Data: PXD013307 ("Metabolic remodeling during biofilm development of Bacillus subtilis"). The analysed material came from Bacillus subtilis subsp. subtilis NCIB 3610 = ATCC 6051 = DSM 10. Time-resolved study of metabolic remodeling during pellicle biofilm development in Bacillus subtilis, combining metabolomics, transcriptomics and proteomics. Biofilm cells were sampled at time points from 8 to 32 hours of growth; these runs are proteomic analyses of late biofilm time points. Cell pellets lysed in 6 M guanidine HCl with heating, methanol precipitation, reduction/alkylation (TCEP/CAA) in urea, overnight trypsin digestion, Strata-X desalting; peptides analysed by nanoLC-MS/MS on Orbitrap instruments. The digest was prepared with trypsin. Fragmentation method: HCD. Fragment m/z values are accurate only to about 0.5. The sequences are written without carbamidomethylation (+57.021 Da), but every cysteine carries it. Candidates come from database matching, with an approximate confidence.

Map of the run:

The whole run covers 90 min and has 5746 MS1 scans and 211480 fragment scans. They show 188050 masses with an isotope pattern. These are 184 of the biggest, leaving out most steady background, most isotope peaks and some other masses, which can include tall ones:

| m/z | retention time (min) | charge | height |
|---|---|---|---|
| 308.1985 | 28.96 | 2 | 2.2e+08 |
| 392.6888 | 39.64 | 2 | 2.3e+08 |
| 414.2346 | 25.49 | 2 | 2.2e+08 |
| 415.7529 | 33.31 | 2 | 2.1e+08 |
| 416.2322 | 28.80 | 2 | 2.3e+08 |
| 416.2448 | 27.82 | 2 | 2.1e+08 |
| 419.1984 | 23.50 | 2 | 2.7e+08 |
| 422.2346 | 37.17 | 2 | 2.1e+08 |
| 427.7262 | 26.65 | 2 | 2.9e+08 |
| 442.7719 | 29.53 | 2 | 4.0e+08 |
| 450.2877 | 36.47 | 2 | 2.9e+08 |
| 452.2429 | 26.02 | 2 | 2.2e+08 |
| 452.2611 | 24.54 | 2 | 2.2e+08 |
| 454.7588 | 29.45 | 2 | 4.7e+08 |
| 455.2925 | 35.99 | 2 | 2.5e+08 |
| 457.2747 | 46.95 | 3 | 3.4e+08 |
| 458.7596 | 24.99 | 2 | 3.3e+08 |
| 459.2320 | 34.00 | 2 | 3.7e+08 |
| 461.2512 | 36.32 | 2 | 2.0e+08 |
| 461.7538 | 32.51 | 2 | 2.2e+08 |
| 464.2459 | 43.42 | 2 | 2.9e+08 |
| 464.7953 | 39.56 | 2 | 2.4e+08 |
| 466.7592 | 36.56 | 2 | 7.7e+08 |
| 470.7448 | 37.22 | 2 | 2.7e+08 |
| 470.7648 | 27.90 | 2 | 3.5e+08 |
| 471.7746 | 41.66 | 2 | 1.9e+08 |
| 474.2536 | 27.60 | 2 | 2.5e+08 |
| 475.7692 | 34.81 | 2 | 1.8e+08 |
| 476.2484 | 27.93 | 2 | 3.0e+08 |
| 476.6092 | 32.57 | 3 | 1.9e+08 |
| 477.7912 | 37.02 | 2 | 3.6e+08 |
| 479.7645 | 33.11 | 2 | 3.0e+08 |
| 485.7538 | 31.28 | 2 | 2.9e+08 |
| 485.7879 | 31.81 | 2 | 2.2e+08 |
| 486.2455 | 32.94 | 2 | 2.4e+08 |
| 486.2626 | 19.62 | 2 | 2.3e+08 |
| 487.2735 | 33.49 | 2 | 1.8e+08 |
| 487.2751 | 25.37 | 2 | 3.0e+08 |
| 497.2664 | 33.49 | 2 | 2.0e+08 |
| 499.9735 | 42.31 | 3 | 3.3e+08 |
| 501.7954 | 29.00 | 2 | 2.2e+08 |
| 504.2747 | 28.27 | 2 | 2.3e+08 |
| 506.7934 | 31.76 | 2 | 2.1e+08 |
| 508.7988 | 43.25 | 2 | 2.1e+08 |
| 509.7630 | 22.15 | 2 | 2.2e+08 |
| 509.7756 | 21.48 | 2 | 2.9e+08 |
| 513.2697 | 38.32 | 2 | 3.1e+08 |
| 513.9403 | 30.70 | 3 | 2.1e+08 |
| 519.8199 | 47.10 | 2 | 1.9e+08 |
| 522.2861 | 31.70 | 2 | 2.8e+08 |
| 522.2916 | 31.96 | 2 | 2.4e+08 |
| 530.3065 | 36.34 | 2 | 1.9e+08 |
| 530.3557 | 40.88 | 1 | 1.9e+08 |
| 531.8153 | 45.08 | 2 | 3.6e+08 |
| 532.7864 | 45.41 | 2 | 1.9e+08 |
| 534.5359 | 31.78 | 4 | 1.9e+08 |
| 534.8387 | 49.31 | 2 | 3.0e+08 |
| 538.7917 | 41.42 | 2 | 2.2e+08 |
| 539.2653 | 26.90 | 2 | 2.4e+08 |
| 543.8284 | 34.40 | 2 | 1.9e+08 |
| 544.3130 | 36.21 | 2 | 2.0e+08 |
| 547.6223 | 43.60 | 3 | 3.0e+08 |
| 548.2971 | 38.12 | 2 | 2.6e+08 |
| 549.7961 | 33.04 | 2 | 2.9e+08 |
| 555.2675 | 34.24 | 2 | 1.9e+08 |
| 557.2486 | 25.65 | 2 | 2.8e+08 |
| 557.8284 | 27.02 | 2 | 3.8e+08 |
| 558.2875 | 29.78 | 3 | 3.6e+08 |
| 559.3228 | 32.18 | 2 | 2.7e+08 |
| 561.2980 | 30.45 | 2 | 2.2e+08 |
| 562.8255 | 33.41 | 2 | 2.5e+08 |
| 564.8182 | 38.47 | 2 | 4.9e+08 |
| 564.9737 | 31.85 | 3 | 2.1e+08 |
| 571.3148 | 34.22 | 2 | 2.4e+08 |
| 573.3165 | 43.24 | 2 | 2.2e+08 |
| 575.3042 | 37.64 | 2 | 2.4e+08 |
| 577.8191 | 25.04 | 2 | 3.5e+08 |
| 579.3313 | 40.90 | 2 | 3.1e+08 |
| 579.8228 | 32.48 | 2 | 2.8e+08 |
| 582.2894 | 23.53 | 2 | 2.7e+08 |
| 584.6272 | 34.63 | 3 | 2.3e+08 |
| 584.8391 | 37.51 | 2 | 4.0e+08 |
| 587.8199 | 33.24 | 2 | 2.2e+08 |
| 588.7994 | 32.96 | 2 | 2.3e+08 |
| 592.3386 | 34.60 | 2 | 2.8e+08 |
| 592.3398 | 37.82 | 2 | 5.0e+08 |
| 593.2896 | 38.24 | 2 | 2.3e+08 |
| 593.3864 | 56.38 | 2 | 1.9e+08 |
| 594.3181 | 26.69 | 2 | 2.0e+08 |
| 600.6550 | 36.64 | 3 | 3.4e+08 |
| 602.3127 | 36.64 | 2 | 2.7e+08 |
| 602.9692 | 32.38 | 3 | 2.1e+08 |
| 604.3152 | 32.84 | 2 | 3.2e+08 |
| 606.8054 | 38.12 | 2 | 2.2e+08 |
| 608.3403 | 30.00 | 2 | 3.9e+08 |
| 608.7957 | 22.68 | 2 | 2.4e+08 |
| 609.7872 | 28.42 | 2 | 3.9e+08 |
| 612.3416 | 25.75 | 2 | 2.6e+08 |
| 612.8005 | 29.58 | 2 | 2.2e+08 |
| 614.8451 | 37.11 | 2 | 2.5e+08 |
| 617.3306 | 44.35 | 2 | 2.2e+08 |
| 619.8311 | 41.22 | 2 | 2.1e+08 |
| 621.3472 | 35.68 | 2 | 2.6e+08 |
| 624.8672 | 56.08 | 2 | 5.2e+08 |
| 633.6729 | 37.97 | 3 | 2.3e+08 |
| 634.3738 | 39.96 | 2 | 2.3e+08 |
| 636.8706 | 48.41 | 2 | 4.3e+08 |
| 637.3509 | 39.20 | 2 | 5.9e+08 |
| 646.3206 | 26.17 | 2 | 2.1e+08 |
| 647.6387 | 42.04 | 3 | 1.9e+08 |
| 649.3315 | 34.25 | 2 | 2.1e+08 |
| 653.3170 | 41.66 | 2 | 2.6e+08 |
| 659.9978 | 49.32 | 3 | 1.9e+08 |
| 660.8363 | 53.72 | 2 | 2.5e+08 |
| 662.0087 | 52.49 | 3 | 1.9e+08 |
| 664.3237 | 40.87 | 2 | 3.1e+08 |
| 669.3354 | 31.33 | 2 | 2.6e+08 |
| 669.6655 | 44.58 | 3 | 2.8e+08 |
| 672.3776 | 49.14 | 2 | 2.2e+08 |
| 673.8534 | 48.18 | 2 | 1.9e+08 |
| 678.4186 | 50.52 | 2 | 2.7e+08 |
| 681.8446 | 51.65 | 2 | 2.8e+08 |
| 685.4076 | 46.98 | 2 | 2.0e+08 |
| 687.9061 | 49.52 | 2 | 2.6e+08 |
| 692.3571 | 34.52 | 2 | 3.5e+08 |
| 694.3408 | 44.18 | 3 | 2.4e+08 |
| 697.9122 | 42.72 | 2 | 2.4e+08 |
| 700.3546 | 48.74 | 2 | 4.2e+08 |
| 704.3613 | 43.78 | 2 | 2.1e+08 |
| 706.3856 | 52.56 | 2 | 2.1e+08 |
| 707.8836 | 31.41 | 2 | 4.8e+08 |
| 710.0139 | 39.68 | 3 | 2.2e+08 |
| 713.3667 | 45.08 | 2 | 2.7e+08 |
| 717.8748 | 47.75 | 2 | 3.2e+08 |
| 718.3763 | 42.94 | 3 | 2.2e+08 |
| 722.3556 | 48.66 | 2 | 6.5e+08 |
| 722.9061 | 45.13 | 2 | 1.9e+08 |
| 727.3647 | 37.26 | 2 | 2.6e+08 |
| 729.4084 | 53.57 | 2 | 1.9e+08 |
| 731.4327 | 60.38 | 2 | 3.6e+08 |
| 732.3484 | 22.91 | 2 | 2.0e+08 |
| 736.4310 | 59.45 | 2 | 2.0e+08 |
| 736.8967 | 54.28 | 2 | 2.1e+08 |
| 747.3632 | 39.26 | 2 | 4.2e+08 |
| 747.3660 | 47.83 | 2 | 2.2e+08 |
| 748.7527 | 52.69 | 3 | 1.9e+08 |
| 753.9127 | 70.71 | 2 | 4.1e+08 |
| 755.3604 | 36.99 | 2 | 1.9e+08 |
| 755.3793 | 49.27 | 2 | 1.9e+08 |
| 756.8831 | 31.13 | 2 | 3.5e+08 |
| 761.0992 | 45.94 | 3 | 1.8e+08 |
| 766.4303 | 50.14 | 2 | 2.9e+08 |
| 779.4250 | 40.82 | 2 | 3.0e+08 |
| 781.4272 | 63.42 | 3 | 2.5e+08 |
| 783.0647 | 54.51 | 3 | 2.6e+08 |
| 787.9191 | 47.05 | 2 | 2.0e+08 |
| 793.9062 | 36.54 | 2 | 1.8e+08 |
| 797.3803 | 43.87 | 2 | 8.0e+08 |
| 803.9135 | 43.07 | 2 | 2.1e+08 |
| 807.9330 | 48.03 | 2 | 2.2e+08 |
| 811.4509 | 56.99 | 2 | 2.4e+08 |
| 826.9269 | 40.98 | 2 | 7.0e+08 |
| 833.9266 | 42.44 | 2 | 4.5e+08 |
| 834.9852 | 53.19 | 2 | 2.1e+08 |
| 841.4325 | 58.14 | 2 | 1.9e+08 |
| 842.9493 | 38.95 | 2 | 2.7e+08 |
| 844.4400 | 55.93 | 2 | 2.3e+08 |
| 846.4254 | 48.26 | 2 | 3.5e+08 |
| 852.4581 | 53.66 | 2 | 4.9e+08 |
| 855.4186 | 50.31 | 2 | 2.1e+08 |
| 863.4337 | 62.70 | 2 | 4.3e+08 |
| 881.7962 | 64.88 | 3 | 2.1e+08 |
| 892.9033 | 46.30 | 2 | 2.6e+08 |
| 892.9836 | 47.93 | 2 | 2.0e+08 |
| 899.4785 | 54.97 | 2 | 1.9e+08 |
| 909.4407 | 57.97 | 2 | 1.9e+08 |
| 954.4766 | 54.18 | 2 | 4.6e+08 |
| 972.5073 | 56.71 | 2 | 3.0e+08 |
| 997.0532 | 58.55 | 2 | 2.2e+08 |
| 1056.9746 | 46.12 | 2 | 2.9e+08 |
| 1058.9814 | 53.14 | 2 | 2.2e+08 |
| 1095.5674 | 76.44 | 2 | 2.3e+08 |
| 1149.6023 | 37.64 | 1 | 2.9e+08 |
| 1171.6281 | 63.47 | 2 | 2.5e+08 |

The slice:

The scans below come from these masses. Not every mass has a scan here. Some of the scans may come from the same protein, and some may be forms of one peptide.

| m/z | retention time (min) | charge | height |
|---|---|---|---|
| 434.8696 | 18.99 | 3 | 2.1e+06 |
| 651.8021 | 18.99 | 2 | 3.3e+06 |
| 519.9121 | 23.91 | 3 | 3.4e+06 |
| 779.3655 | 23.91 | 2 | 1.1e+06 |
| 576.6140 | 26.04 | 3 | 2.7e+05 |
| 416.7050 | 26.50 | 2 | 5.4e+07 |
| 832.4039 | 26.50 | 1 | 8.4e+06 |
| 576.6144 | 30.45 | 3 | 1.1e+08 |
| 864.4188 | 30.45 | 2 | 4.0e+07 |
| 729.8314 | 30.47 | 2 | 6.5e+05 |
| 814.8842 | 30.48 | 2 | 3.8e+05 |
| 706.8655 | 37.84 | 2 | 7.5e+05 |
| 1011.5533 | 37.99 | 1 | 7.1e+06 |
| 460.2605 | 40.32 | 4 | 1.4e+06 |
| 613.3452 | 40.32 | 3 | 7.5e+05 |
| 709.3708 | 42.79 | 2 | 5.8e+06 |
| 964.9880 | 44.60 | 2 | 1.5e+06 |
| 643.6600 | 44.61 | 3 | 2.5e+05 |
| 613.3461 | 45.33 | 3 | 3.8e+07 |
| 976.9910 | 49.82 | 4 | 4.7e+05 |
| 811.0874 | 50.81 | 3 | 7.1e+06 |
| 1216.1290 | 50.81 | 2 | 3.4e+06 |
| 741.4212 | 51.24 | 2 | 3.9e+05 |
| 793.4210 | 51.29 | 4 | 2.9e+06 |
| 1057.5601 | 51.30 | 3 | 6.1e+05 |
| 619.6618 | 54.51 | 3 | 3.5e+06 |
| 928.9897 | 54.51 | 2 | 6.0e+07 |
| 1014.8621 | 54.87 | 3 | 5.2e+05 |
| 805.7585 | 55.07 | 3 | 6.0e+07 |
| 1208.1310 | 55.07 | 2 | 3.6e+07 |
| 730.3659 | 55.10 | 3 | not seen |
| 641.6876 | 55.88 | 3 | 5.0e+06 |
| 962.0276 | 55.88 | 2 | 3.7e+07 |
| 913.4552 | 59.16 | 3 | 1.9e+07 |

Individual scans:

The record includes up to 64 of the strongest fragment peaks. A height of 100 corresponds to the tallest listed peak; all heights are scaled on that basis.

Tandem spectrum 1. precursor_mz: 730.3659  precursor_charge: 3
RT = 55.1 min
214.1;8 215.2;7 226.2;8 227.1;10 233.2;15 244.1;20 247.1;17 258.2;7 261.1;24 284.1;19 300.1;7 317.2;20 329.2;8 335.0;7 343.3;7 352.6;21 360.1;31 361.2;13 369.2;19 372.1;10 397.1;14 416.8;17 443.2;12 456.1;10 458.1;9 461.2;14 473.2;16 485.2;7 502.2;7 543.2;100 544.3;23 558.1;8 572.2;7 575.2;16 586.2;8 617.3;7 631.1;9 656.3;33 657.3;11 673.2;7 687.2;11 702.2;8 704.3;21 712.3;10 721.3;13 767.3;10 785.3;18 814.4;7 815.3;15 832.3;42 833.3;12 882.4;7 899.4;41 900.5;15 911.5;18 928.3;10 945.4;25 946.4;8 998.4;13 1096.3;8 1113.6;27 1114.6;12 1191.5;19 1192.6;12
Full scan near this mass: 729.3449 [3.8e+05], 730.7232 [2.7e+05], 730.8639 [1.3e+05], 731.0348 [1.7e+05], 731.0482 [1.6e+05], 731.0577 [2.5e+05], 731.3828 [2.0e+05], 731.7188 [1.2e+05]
Rank 1: PYVTNEQIMDVNELPEGIK 99%
Fragment assignments:
  543.2 y5
  832.3 b7
  899.4 y8
  656.3 y6
  360.1 b3
  1113.6 y10
  945.4 b8
  261.1 b2
  544.3 y5 isotope
  704.3 b6
  317.2 y3
  1191.5 b10
  785.3 y7
  575.2 b5
  900.5 y8 isotope
  461.2 b4
  998.4 y9
  1114.6 y10 isotope
  833.3 b7 isotope
  1192.6 b10 isotope
  443.2 b4-H2O
  687.2 b6-NH3
  657.3 y6 isotope
  767.3 b13++ or y7-H2O
  946.4 b8 isotope
  300.1 y3-NH3
  882.4 y8-NH3
  814.4 b7-H2O

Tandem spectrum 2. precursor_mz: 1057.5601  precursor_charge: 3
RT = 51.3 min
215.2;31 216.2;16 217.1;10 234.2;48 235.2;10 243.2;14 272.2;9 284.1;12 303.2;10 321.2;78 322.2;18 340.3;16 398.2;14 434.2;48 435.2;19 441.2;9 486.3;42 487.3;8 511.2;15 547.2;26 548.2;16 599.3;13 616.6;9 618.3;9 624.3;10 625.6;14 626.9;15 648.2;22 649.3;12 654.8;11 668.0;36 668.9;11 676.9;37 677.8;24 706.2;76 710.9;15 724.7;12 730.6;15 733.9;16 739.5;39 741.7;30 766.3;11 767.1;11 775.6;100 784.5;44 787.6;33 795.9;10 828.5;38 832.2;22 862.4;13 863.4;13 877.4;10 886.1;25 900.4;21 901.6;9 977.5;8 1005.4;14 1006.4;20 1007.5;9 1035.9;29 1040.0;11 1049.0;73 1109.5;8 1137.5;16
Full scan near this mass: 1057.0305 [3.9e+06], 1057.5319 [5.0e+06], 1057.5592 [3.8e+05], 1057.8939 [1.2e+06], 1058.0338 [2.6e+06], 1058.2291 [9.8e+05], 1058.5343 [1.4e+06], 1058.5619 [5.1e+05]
Rank 1: ELSEFSNANKEIDLVAPGENILSTLPNKK 90%
Fragment assignments:
  706.2 y13++
  486.3 y4
  739.5 b13++
  787.6 y7
  215.2 a2
  741.7 y14++
  900.4 y8
  243.2 b2
  599.3 y5
  795.9 b14++
  901.6 y8 isotope
  441.2 b4-H2O
  487.3 y4 isotope

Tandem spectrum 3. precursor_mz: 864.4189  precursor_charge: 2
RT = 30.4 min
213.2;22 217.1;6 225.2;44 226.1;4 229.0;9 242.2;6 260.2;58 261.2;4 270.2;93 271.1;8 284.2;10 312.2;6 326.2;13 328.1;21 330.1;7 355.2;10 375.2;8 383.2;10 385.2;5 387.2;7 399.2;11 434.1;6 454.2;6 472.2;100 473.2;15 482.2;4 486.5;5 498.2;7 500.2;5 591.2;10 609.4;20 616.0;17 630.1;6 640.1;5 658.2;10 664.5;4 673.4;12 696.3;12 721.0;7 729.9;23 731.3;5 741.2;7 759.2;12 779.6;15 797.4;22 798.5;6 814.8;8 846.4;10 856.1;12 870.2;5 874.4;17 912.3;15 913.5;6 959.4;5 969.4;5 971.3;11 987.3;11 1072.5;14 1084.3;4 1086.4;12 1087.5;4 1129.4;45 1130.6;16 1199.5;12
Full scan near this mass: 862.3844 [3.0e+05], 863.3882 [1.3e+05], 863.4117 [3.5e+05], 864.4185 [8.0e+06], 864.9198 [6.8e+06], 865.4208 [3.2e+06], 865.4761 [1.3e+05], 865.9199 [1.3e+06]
Rank 1: VAVLDTGCDTSHPDLK 99%
Fragment assignments:
  472.2 y4
  270.2 b3
  260.2 y2
  1129.4 y10
  729.9 y13++
  797.4 y7
  609.4 y5
  616.0 y11++
  1130.6 y10 isotope
  779.6 y14++
  473.2 y4 isotope
  912.3 y8
  1072.5 y9
  696.3 y6
  673.4 y12++
  591.2 y5-H2O
  383.2 b4
  355.2 a4
  814.8 y15++
  375.2 y3
  498.2 b5
  454.2 y4-H2O

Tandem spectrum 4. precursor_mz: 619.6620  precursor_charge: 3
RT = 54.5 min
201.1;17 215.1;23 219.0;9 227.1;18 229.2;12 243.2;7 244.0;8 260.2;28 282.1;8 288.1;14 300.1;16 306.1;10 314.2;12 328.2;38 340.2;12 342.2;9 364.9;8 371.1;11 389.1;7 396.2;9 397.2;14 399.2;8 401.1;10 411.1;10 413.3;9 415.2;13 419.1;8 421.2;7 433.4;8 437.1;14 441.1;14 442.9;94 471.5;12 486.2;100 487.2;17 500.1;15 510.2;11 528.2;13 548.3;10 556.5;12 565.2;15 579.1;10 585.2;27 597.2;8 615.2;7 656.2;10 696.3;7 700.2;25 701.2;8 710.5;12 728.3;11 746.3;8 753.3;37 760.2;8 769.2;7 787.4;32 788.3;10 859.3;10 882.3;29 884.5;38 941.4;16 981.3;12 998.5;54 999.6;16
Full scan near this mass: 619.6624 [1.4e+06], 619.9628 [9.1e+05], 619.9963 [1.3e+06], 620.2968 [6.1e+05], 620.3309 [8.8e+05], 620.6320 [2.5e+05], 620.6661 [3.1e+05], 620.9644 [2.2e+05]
Rank 1: VDIISMSLGGPSDVPELK 99%
Fragment assignments:
  486.2 y4
  442.9 y8++
  998.5 y10
  884.5 y8
  328.2 b3
  787.4 y7
  260.2 y2
  585.2 y5
  215.1 b2
  999.6 y10 isotope
  941.4 y9
  300.1 a3
  441.1 b4
  528.2 b5
  471.5 y9++
  556.5 y11++
  510.2 b5-H2O
  728.3 b7-H2O
  371.1 y3-H2O
  788.3 y7 isotope
  859.3 b8
  746.3 b7
  243.2 y2-NH3
  769.2 y7-H2O
  389.1 y3

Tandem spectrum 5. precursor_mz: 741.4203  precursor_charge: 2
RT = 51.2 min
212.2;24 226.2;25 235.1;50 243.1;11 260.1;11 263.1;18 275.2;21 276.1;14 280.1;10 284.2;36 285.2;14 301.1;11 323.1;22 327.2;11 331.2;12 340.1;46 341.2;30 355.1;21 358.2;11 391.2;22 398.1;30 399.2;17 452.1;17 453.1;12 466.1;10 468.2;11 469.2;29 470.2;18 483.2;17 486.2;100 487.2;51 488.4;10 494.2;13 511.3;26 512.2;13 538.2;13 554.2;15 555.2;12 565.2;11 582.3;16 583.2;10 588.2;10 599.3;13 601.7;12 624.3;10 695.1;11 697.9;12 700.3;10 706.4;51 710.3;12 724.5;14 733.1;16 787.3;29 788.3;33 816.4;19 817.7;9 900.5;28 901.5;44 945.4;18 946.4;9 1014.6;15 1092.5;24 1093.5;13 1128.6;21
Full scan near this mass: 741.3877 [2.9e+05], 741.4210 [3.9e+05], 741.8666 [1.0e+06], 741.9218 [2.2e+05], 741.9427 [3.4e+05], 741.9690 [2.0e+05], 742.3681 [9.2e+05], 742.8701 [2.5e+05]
Against scan 2, the neutral mass is about 1688.83 Da lighter. The peaks in common include that scan's y4, y5, y7, y8 and y13++.
Rank 1: APGENILSTLPNKK 99%
Fragment assignments:
  486.2 y4
  706.4 y13++
  469.2 b5
  787.3 y7
  900.5 y8
  226.2 b3
  275.2 y2
  355.1 b4
  452.1 b5-NH3
  582.3 b6
  554.2 a6
  599.3 y5
  327.2 a4
  565.2 b6-NH3
  468.2 y4-H2O
  700.3 y6

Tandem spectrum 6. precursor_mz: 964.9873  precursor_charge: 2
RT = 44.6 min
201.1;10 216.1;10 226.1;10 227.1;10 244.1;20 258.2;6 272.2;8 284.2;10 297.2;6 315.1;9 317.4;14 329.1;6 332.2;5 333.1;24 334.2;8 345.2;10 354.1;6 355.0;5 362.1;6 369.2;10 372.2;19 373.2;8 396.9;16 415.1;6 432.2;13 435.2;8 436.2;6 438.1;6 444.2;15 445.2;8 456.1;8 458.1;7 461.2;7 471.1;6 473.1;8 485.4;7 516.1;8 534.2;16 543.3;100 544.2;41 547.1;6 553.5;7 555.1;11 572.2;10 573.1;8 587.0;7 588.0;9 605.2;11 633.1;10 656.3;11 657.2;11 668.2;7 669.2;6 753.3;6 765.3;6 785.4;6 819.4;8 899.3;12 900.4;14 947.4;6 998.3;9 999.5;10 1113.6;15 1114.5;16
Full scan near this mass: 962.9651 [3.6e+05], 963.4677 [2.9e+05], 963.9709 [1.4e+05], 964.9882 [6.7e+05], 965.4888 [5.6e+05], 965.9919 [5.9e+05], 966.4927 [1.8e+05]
Compared with scan 1, this peptide measures about 260.12 Da lighter. Shared peaks include scan 1's y3, y5, y6, y7, y8, y9 and y10. Shifted by that mass: scan 1's b4 to 201.1 (b2 here), b5 to 315.1 (b3 here), b6 to 444.2 (b4 here), b7 to 572.2 (b5 here).
Rank 1: VTNEQIMDVNELPEGIK 99%
Fragment assignments:
  543.3 y5
  544.2 y5 isotope
  1113.6 y10
  444.2 b4
  317.4 y3
  899.3 y8
  657.2 a6
  656.3 y6
  555.1 b5-NH3
  572.2 b5
  201.1 b2
  315.1 b3
  998.3 y9
  668.2 b6-NH3
  297.2 b3-H2O
  785.4 y7

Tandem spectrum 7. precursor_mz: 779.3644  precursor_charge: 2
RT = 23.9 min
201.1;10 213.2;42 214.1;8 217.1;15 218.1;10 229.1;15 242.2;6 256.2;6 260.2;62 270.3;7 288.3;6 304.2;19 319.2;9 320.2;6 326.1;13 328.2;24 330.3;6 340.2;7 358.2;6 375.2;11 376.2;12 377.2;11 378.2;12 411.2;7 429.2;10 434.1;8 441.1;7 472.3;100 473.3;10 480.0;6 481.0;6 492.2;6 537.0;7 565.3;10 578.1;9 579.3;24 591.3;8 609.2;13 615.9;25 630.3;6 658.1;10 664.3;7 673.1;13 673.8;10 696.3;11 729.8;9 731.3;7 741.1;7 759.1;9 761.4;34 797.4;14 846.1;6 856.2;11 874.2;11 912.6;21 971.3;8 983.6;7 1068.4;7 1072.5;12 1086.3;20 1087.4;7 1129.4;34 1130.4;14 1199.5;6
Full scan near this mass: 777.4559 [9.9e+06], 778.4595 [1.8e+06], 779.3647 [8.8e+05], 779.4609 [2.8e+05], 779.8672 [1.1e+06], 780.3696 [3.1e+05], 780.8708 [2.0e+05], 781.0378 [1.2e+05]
Compared with scan 3, this peptide measures about 170.11 Da lighter. The peaks in common include that scan's y3, y4, y6, y7, y9, y10, y11++ and y13++. Shifted by that mass: scan 3's b4 to 213.2 (b2 here), b5 to 328.2 (b3 here).
Rank 1: VLDTGCDTSHPDLK 99%
Fragment assignments:
  472.3 y4
  260.2 y2
  213.2 b2
  761.4 b7
  1129.4 y10
  615.9 y11++
  328.2 b3
  1086.3 b10
  1130.4 y10 isotope
  797.4 y7
  1072.5 y9
  375.2 y3
  696.3 y6
  473.3 y4 isotope
  565.3 y10++
  429.2 b4
  729.8 y13++
  591.3 y5-H2O
  1068.4 b10-H2O
  411.2 b4-H2O
  537.0 y9++
  1087.4 b10 isotope
  664.3 y12-H2O++
  358.2 y3-NH3
  242.2 y2-H2O

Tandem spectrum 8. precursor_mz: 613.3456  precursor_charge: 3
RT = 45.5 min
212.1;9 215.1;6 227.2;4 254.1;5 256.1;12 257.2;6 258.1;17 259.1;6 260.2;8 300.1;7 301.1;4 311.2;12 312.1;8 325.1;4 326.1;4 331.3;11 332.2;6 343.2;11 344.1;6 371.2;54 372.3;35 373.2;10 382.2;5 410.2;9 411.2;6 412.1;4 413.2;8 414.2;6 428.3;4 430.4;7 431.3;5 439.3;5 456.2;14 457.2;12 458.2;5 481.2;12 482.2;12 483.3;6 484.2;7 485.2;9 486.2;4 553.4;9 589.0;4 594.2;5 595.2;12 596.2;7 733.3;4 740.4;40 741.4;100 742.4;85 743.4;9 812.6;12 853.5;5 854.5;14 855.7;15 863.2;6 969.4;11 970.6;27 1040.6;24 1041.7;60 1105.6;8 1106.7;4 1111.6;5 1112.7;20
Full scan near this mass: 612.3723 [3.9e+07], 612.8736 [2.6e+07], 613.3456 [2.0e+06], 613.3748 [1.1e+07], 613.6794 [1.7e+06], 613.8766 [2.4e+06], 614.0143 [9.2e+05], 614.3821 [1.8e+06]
Rank 1: LTGTSMAAPHVSGALALIK 90%
Fragment assignments:
  812.6 y17++
  343.2 y7++
  553.4 y11++
  1105.6 y11
  260.2 y2
  484.2 b10++
  863.2 y18++
  215.1 b2
  254.1 b3-H2O
  1106.7 y11 isotope
  589.0 y12++

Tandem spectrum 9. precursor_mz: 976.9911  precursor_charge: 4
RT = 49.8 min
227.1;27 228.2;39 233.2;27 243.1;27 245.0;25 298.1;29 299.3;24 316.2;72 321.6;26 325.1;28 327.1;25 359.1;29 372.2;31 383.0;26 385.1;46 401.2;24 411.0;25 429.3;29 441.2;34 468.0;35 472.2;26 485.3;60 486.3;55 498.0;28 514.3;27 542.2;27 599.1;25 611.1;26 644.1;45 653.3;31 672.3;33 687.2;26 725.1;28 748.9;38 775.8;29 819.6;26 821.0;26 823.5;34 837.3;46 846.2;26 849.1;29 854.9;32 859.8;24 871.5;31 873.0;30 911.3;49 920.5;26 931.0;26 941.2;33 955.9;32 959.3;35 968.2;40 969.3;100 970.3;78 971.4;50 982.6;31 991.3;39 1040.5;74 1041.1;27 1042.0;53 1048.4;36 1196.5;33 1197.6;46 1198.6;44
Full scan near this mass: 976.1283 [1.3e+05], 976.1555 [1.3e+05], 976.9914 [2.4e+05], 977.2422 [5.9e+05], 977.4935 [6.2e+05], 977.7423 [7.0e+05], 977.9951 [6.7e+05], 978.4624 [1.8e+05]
Rank 1: EDAISDYNGHGTHVAGTIAANDSNGGIAGVAPEASLLIVK 90%
Fragment assignments:
  969.3 y9
  970.3 y9 isotope
  1040.5 y10
  316.2 b3 or b6++
  991.3 b20++
  748.9 b14++
  1048.4 b21++
  823.5 b25+++
  1196.5 y12
  672.3 y6
  955.9 b30+++ or b19++
  359.1 y3
  298.1 b3-H2O
  429.3 b4
  498.0 b5-H2O
  472.2 y4
  245.0 b2
  411.0 b4-H2O

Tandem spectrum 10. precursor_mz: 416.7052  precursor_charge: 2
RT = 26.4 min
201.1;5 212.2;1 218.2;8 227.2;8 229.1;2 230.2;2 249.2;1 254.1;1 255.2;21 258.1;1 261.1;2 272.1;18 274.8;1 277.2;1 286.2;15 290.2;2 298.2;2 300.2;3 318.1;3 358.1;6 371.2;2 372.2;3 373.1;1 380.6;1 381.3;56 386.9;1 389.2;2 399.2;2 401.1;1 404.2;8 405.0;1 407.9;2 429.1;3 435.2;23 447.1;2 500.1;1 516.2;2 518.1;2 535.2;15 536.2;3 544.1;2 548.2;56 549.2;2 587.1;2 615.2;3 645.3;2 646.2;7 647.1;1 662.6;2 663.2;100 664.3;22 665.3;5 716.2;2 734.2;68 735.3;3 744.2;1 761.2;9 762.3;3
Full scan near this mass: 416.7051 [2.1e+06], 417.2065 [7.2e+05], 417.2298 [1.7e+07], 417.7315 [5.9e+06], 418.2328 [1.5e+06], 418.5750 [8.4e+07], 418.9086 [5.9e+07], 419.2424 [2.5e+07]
Rank 1: APEMWAK 98%
Fragment assignments:
  381.3 y6++
  664.3 y5
  535.2 y4
  761.2 y6
  404.2 y3
  218.2 y2
  646.2 y5-H2O
  201.1 y2-NH3
  665.3 y5 isotope
  429.1 b4
  615.2 b5
  536.2 y4 isotope
  762.3 y6 isotope
  405.0 y3 isotope
  647.1 y5-H2O isotope

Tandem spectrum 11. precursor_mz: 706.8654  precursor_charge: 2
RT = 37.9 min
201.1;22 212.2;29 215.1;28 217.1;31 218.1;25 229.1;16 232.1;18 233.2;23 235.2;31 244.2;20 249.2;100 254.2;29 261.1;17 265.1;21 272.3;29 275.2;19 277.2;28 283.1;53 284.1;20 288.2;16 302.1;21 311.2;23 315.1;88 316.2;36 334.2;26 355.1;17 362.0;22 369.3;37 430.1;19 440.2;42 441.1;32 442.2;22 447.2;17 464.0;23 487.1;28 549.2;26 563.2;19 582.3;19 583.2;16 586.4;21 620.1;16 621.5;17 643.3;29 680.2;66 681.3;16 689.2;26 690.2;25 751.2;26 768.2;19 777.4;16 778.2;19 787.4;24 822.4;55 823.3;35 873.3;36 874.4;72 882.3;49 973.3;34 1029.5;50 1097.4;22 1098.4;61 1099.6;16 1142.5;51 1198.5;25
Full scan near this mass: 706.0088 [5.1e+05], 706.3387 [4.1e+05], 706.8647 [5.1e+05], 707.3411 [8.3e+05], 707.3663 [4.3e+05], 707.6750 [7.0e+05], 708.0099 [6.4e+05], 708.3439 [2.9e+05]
Rank 1: LTGTSMAAPHVSGAL 50%
Fragment assignments:
  680.2 y7
  822.4 y9
  823.3 y9 isotope
  254.2 b3-H2O
  272.3 b3
  215.1 b2
  751.2 y8
  1198.5 y13
  244.2 a3
  563.2 a6
  355.1 b4-H2O
  681.3 y7 isotope

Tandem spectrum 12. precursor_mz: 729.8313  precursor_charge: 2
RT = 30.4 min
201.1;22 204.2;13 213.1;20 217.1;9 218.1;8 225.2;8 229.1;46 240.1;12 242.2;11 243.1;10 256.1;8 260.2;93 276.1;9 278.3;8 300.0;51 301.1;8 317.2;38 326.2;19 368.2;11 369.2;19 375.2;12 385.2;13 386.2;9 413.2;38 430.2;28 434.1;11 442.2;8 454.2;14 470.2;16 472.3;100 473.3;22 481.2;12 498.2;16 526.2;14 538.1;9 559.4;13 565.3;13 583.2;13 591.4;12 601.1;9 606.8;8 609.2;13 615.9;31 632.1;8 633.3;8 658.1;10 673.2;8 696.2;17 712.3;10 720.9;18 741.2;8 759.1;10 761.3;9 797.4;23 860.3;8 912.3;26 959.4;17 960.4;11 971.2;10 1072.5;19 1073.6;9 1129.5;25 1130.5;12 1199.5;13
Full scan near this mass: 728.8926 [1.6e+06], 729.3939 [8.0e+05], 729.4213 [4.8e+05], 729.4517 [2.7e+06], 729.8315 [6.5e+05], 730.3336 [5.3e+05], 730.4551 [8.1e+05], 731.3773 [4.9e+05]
Relative to scan 7, the neutral mass is about 99.07 Da lighter. The peaks in common include scan 7's y3, y4, y6, y7, y9, y10, y10++ and y11++. Moved by the same mass: that scan's b3 to 229.1 (b2 here).
Rank 1: LDTGCDTSHPDLK 99%
Fragment assignments:
  472.3 y4
  260.2 y2
  229.1 b2
  615.9 y11++
  912.3 y8
  1129.5 y10
  797.4 y7
  473.3 y4 isotope
  201.1 a2
  1072.5 y9
  369.2 b4-H2O
  720.9 prec-H2O++
  696.2 y6
  959.4 a9
  454.2 y4-H2O
  565.3 y10++
  1199.5 b11
  609.2 y5
  375.2 y3
  1130.5 y10 isotope
  242.2 y2-H2O
  1073.6 y9 isotope
  673.2 y12++

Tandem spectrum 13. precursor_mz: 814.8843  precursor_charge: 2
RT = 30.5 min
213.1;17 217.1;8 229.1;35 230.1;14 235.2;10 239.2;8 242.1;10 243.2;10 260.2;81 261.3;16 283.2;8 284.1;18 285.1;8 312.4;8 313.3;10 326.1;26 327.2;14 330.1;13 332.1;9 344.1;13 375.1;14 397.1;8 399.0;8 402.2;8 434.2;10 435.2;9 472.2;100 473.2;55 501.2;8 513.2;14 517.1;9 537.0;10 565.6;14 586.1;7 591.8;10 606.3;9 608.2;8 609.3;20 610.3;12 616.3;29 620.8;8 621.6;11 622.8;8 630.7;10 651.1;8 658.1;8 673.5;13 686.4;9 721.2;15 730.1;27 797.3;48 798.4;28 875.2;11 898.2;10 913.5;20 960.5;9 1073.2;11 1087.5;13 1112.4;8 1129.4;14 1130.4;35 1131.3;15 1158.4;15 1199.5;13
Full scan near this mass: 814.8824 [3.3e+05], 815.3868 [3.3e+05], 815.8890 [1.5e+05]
Relative to scan 7, the neutral mass is about 71.04 Da heavier. Shared peaks include scan 7's y2, y3, y4, y7 and y10. Moved by the same mass: scan 7's b2 to 284.1 (b3 here).
Rank 1: AVLDTGCDTSHPDLK 99%
Fragment assignments:
  472.2 y4
  260.2 y2
  797.3 y7
  798.4 y7 isotope
  609.3 y5
  284.1 b3
  1129.4 y10
  375.1 y3
  242.1 y2-H2O
  1112.4 y10-NH3

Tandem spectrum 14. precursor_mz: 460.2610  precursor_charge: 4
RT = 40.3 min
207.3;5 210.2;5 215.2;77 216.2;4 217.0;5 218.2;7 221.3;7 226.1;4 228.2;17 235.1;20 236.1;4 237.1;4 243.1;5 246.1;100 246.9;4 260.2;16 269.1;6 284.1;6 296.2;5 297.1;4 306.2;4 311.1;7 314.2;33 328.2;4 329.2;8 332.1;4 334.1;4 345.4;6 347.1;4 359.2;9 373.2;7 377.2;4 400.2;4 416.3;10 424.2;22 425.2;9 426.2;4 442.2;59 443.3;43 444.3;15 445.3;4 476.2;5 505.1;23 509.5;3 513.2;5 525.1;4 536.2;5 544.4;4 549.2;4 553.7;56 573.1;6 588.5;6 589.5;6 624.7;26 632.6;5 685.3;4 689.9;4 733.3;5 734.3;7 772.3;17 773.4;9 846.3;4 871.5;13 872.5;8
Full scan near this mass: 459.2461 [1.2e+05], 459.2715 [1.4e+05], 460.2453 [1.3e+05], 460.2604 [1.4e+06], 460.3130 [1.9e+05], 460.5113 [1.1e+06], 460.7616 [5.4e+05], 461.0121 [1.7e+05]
The same neutral mass as scan 8, in a different charge state, but 5 min earlier. The peaks in common include scan 8's b2, y2 and y11++.
Rank 1: LTGTSMAAPHVSGALALIK 99%
Fragment assignments:
  215.2 b2
  442.2 b5-H2O
  553.7 y11++
  624.7 y13++
  505.1 y10++
  772.3 y8
  260.2 y2
  444.3 y4
  871.5 y9
  773.4 y8 isotope
  872.5 y9 isotope
  445.3 y4 isotope
  689.9 y14++

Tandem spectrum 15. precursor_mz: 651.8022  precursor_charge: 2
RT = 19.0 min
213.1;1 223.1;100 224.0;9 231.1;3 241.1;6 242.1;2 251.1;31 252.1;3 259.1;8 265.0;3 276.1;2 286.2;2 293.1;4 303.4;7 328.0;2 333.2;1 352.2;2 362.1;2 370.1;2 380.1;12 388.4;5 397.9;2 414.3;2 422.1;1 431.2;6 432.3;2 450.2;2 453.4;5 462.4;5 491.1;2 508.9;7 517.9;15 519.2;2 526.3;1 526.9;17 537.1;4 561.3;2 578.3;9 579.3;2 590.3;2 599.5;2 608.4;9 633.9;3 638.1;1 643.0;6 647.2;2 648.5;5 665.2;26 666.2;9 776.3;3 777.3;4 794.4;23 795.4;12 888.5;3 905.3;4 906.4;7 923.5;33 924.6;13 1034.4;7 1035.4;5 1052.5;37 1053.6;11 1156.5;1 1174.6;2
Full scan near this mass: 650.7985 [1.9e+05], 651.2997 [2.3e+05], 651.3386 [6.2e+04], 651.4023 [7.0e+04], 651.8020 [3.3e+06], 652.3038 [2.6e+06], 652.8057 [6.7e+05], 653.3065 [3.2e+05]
Rank 1: SYEEESFQRK 99%
Fragment assignments:
  223.1 a2
  1052.5 y8
  923.5 y7
  251.1 b2
  665.2 y5
  794.4 y6
  526.9 y8++
  517.9 y8-H2O++
  924.6 y7 isotope
  380.1 b3
  795.4 y6 isotope
  1053.6 y8 isotope
  608.4 y9++
  578.3 y4
  666.2 y5 isotope
  1034.4 y8-H2O
  906.4 y7-NH3
  431.2 y3
  462.4 y7++
  648.5 y5-NH3
  777.3 y6-NH3
  905.3 y7-H2O
  776.3 y6-H2O
  432.3 y3 isotope
  579.3 y4 isotope
  362.1 b3-H2O

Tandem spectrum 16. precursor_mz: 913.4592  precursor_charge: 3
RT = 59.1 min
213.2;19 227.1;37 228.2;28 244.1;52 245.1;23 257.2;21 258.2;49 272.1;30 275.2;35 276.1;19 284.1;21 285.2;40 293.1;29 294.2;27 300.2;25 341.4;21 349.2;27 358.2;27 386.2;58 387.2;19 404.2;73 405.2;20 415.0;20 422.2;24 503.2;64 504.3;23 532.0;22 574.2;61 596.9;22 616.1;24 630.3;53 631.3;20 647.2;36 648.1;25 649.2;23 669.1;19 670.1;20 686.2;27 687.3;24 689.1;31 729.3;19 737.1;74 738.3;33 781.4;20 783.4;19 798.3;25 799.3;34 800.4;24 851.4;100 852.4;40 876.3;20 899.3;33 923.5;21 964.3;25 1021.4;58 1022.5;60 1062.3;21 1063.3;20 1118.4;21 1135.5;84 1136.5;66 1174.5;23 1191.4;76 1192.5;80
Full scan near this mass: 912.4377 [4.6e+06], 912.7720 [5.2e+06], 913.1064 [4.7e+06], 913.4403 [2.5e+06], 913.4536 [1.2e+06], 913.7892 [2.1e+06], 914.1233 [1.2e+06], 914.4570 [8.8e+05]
Rank 1: VLGGENGSGQYEWIINGINYAVEQK 90%
Fragment assignments:
  851.4 y7
  1135.5 y10
  1191.4 b12
  737.1 y6
  404.2 y3
  1136.5 y10 isotope
  503.2 y4
  574.2 y5
  1021.4 y9
  852.4 y7 isotope
  275.2 y2
  899.3 b10
  689.1 b13++
  964.3 y8
  504.3 y4 isotope
  1062.3 b11
  1118.4 b21++ or y10-NH3
  257.2 y2-H2O
  405.2 y3 isotope
  213.2 b2

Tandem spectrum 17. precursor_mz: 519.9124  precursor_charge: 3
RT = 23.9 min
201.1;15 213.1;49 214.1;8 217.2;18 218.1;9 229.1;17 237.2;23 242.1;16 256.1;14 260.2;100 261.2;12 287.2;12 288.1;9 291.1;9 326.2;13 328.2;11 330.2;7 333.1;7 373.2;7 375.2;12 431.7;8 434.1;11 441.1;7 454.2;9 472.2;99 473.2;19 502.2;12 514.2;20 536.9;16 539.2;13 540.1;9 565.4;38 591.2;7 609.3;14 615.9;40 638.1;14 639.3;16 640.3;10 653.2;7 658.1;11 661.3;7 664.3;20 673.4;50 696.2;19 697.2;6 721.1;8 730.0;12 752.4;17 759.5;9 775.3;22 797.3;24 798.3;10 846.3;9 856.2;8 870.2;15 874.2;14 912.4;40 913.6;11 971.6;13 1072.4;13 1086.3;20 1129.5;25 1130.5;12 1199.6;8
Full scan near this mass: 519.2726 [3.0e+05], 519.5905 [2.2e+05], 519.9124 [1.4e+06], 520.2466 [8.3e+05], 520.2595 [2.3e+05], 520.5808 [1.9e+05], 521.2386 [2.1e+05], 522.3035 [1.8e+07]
Same neutral mass as scan 7, at another charge and at about the same time. The peaks in common include that scan's y6, y7, y9, y9++, y10, y10++, y11++ and y13++.
Rank 1: VLDTGCDTSHPDLK 99%
Fragment assignments:
  260.2 y2
  472.2 y4
  673.4 y12++
  213.1 b2
  615.9 y11++
  912.4 y8
  565.4 y10++
  1129.5 y10
  797.3 y7
  1086.3 b10
  664.3 y12-H2O++
  696.2 y6
  473.2 y4 isotope
  242.1 y2-H2O
  536.9 y9++
  609.3 y5
  1072.4 y9
  375.2 y3
  1130.5 y10 isotope
  730.0 y13++
  328.2 b3
  913.6 y8 isotope
  798.3 y7 isotope
  454.2 y4-H2O
  431.7 b8++
  591.2 y5-H2O

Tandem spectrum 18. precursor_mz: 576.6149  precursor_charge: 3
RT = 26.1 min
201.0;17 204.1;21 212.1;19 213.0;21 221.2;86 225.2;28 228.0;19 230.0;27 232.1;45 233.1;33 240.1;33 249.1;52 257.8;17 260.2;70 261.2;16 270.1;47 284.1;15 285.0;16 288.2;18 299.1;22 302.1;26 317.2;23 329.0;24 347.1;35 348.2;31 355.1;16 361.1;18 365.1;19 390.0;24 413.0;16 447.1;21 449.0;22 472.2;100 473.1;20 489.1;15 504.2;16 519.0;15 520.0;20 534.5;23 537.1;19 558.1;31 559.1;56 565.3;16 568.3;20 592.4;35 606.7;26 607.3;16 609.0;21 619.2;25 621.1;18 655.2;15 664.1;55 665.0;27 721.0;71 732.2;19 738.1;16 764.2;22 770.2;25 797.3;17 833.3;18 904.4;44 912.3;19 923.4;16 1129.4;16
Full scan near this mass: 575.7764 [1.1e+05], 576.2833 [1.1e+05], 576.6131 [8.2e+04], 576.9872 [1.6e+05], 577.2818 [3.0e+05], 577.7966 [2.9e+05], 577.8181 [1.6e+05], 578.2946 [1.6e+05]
Same neutral mass as scan 3, in a different charge state, but 4 min earlier. Shared peaks include that scan's b3, y2, y4, y7, y8 and y10.
Rank 1: VAVLDTGCDTSHPDLK 99%
Fragment assignments:
  472.2 y4
  260.2 y2
  270.1 b3
  520.0 y14+++
  473.1 y4 isotope
  365.1 b4-H2O
  912.3 y8
  537.1 y9++
  797.3 y7
  565.3 y10++
  1129.4 y10

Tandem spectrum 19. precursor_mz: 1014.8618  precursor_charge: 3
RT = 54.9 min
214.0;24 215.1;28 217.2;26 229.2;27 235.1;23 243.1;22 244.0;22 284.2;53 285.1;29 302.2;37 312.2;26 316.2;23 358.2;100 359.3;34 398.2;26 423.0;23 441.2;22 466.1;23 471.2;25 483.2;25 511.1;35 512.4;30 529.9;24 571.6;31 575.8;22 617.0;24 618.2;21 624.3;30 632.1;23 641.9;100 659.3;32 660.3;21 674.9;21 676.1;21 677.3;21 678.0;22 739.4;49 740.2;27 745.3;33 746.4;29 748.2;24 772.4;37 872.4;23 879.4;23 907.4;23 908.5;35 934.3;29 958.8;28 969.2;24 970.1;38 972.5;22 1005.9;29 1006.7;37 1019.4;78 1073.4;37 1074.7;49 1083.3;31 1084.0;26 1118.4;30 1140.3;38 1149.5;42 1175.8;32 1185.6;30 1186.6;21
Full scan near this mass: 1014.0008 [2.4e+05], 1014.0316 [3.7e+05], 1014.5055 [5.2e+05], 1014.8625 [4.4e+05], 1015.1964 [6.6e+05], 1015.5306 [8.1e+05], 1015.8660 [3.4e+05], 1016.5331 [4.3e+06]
Compared with scan 2, the neutral mass is about 128.09 Da lighter. Recurring here: that scan's b2 and b13++. Shifted by that mass, divided by the ion's charge: that scan's y4 to 358.2 (y3 here), y5 to 471.2 (y4 here), y7 to 659.3 (y6 here), y8 to 772.4 (y7 here), y13++ to 641.9 (y12++ here).
Rank 1: ELSEFSNANKEIDLVAPGENILSTLPNK 90%
Fragment assignments:
  358.2 y3
  641.9 y12++
  739.4 b13++
  302.2 a3
  772.4 y7
  359.3 y3 isotope
  1175.8 y22++
  659.3 y6
  1083.3 y20++
  1118.4 y21++
  1185.6 y11
  934.3 y26+++
  215.1 a2
  312.2 b3-H2O
  471.2 y4
  244.0 y2-NH3
  441.2 b4-H2O
  243.1 b2
  1186.6 y11 isotope

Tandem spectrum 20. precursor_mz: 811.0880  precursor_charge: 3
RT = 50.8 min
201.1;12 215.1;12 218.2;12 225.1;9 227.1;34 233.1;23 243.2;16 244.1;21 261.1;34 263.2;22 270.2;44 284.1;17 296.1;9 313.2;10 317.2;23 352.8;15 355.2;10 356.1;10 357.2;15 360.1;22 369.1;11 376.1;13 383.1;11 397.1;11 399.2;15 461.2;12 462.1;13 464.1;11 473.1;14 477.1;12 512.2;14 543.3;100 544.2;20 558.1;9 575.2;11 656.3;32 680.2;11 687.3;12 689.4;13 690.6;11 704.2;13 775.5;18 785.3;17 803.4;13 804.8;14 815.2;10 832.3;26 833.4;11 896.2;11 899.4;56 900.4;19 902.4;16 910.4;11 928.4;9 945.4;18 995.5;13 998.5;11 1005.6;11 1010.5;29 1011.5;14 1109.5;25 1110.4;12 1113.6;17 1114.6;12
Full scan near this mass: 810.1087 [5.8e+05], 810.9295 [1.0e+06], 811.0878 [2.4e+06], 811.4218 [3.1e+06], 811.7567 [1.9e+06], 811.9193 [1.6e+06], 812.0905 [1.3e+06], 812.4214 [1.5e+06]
Against scan 1, this peptide measures about 242.17 Da heavier. The peaks in common include that scan's y3, y5, y6, y7, y8, y9 and y10.
Rank 1: LIPYVTNEQIM[Oxidation]DVNELPEGIK 90%
Fragment assignments:
  543.3 y5
  899.4 y8
  227.1 b2
  656.3 y6
  317.2 y3
  544.2 y5 isotope
  900.4 y8 isotope
  945.4 b16++
  1113.6 y10
  785.3 y7
  902.4 a8
  243.2 y2-NH3
  687.3 b6 or y12++
  1114.6 y10 isotope
  998.5 y9
  296.1 a3

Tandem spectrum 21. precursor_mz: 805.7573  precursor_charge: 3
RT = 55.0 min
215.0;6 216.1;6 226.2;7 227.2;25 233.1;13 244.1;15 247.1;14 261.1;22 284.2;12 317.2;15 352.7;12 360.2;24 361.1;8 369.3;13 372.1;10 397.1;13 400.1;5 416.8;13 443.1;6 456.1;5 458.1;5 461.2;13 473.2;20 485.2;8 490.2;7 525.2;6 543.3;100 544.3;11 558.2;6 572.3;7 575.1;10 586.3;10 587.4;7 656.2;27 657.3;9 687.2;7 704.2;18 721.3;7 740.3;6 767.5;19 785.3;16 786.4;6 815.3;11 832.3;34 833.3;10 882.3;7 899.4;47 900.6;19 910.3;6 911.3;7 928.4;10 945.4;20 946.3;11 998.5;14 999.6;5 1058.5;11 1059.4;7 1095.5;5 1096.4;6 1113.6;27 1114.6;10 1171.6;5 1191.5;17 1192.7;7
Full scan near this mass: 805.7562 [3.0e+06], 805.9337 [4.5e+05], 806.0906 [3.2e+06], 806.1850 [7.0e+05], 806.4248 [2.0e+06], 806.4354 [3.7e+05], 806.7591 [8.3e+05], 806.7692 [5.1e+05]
Relative to scan 20, this peptide measures about 15.99 Da lighter. Recurring here: scan 20's b2, y3, y5, y6, y7, y8, y9 and y10.
Rank 1: LIPYVTNEQIMDVNELPEGIK 99%
Fragment assignments:
  543.3 y5
  899.4 y8
  656.2 y6
  1113.6 y10
  227.2 b2
  900.6 y8 isotope
  785.3 y7
  317.2 y3
  244.1 b4++
  998.5 y9
  1058.5 b9
  544.3 y5 isotope
  586.3 b5 or b10++
  1114.6 y10 isotope
  657.3 y6 isotope
  1059.4 b9 isotope
  786.4 y7 isotope
  525.2 y5-H2O
  999.6 y9 isotope
  1171.6 b10

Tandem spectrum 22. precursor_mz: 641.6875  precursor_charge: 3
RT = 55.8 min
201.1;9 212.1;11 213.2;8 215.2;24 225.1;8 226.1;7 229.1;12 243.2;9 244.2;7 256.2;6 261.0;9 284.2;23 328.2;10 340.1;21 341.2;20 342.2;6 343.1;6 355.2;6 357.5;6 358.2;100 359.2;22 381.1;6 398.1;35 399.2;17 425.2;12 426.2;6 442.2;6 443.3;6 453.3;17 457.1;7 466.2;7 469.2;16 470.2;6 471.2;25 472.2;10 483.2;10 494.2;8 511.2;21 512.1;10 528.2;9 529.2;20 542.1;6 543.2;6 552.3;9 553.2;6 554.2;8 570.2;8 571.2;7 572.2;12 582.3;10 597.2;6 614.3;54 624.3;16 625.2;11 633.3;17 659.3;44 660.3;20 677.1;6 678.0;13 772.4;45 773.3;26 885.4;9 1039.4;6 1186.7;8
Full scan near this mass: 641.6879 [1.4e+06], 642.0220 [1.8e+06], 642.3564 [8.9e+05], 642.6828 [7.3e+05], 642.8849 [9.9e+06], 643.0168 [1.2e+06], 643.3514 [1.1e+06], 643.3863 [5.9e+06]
Compared with scan 19, this peptide measures about 1119.52 Da lighter. Shared peaks include that scan's y3, y6 and y7.
Rank 1: EIDLVAPGENILSTLPNK 99%
Fragment assignments:
  358.2 y3
  772.4 y7
  659.3 y6
  398.1 b8++
  773.3 y7 isotope
  471.2 y4 or b4
  215.2 a2
  359.2 y3 isotope
  340.1 y3-H2O or b3-H2O
  660.3 y6 isotope
  453.3 y4-H2O or b4-H2O
  572.2 y5
  261.0 y2
  885.4 y8
  552.3 b5-H2O
  243.2 b2 or y2-H2O
  570.2 b5
  225.1 b2-H2O
  554.2 y5-H2O

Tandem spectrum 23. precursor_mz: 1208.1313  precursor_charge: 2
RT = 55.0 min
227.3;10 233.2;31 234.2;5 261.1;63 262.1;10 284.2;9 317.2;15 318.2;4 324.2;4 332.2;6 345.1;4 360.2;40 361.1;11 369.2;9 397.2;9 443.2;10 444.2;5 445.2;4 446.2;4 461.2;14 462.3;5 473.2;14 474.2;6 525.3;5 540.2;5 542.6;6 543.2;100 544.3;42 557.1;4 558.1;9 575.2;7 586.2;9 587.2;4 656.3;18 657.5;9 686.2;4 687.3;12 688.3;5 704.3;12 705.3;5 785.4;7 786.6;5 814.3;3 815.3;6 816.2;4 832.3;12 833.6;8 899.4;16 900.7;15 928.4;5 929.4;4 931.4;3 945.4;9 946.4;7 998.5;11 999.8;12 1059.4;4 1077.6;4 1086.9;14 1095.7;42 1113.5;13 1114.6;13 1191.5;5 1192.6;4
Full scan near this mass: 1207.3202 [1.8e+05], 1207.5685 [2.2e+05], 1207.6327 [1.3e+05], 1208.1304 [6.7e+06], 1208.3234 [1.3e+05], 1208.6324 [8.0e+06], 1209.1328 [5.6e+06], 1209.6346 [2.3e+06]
The same neutral mass as scan 21, at another charge and at about the same time. Recurring here: that scan's b2, y3, y5, y6, y7, y8, y9 and y10.
Rank 1: LIPYVTNEQIMDVNELPEGIK 99%
Fragment assignments:
  543.2 y5
  544.3 y5 isotope
  656.3 y6
  899.4 y8
  317.2 y3
  1113.5 y10
  687.3 b6
  998.5 y9
  227.3 b2
  657.5 y6 isotope
  586.2 b5
  785.4 y7
  525.3 y5-H2O
  688.3 b6 isotope
  446.2 y4
  587.2 b5 isotope
  324.2 b3

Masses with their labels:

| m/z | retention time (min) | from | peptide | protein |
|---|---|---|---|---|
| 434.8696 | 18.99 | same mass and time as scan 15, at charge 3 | SYEEESFQRK | isp |
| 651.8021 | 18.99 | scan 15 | SYEEESFQRK | isp |
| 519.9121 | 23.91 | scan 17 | VLDTGCDTSHPDLK | isp |
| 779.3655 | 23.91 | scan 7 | VLDTGCDTSHPDLK | isp |
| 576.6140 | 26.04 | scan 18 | VAVLDTGCDTSHPDLK | isp |
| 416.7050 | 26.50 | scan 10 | APEMWAK | isp |
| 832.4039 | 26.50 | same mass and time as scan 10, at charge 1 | APEMWAK | isp |
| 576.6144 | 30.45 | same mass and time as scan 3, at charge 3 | VAVLDTGCDTSHPDLK | isp |
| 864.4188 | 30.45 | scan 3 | VAVLDTGCDTSHPDLK | isp |
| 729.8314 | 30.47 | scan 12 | LDTGCDTSHPDLK | isp |
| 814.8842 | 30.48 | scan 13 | AVLDTGCDTSHPDLK | isp |
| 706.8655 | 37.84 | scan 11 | LTGTSMAAPHVSGAL (uncertain) | isp, if the peptide is right |
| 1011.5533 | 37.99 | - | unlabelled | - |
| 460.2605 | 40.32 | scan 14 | LTGTSMAAPHVSGALALIK | isp |
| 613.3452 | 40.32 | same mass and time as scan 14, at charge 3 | LTGTSMAAPHVSGALALIK | isp |
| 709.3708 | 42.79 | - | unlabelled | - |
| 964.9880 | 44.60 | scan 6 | VTNEQIMDVNELPEGIK | isp |
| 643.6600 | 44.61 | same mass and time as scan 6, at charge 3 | VTNEQIMDVNELPEGIK | isp |
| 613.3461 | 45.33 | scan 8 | LTGTSMAAPHVSGALALIK | isp |
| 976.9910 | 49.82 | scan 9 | EDAISDYNGHGTHVAGTIAANDSNGGIAGVAPEASLLIVK | isp |
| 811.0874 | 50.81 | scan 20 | LIPYVTNEQIM[Oxidation]DVNELPEGIK | isp |
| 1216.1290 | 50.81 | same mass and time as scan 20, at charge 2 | LIPYVTNEQIM[Oxidation]DVNELPEGIK | isp |
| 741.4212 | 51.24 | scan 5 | APGENILSTLPNKK | isp |
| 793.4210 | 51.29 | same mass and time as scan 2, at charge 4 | ELSEFSNANKEIDLVAPGENILSTLPNKK | isp |
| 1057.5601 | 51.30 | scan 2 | ELSEFSNANKEIDLVAPGENILSTLPNKK | isp |
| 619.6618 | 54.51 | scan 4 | VDIISMSLGGPSDVPELK | isp |
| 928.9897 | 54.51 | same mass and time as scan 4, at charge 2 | VDIISMSLGGPSDVPELK | isp |
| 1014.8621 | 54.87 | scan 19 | ELSEFSNANKEIDLVAPGENILSTLPNK | isp |
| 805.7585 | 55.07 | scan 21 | LIPYVTNEQIMDVNELPEGIK | isp |
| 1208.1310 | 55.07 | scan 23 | LIPYVTNEQIMDVNELPEGIK | isp |
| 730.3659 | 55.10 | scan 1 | PYVTNEQIMDVNELPEGIK | isp |
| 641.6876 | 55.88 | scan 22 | EIDLVAPGENILSTLPNK | isp |
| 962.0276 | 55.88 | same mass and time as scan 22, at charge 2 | EIDLVAPGENILSTLPNK | isp |
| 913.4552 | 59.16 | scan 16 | VLGGENGSGQYEWIINGINYAVEQK | isp |

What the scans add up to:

- Scans 1, 2, 3, 4, 5, 6, 7, 8, 9, 10, 12, 13, 14, 15, 16, 17, 18, 19, 20, 21, 22 and 23: 17 peptides of Major intracellular serine protease (isp, P11018). These scans cover residues 7-27, 31-37, 46-61, 78-160, 210-238 and 242-270 of its 319 residues. Scan 11 may belong here too.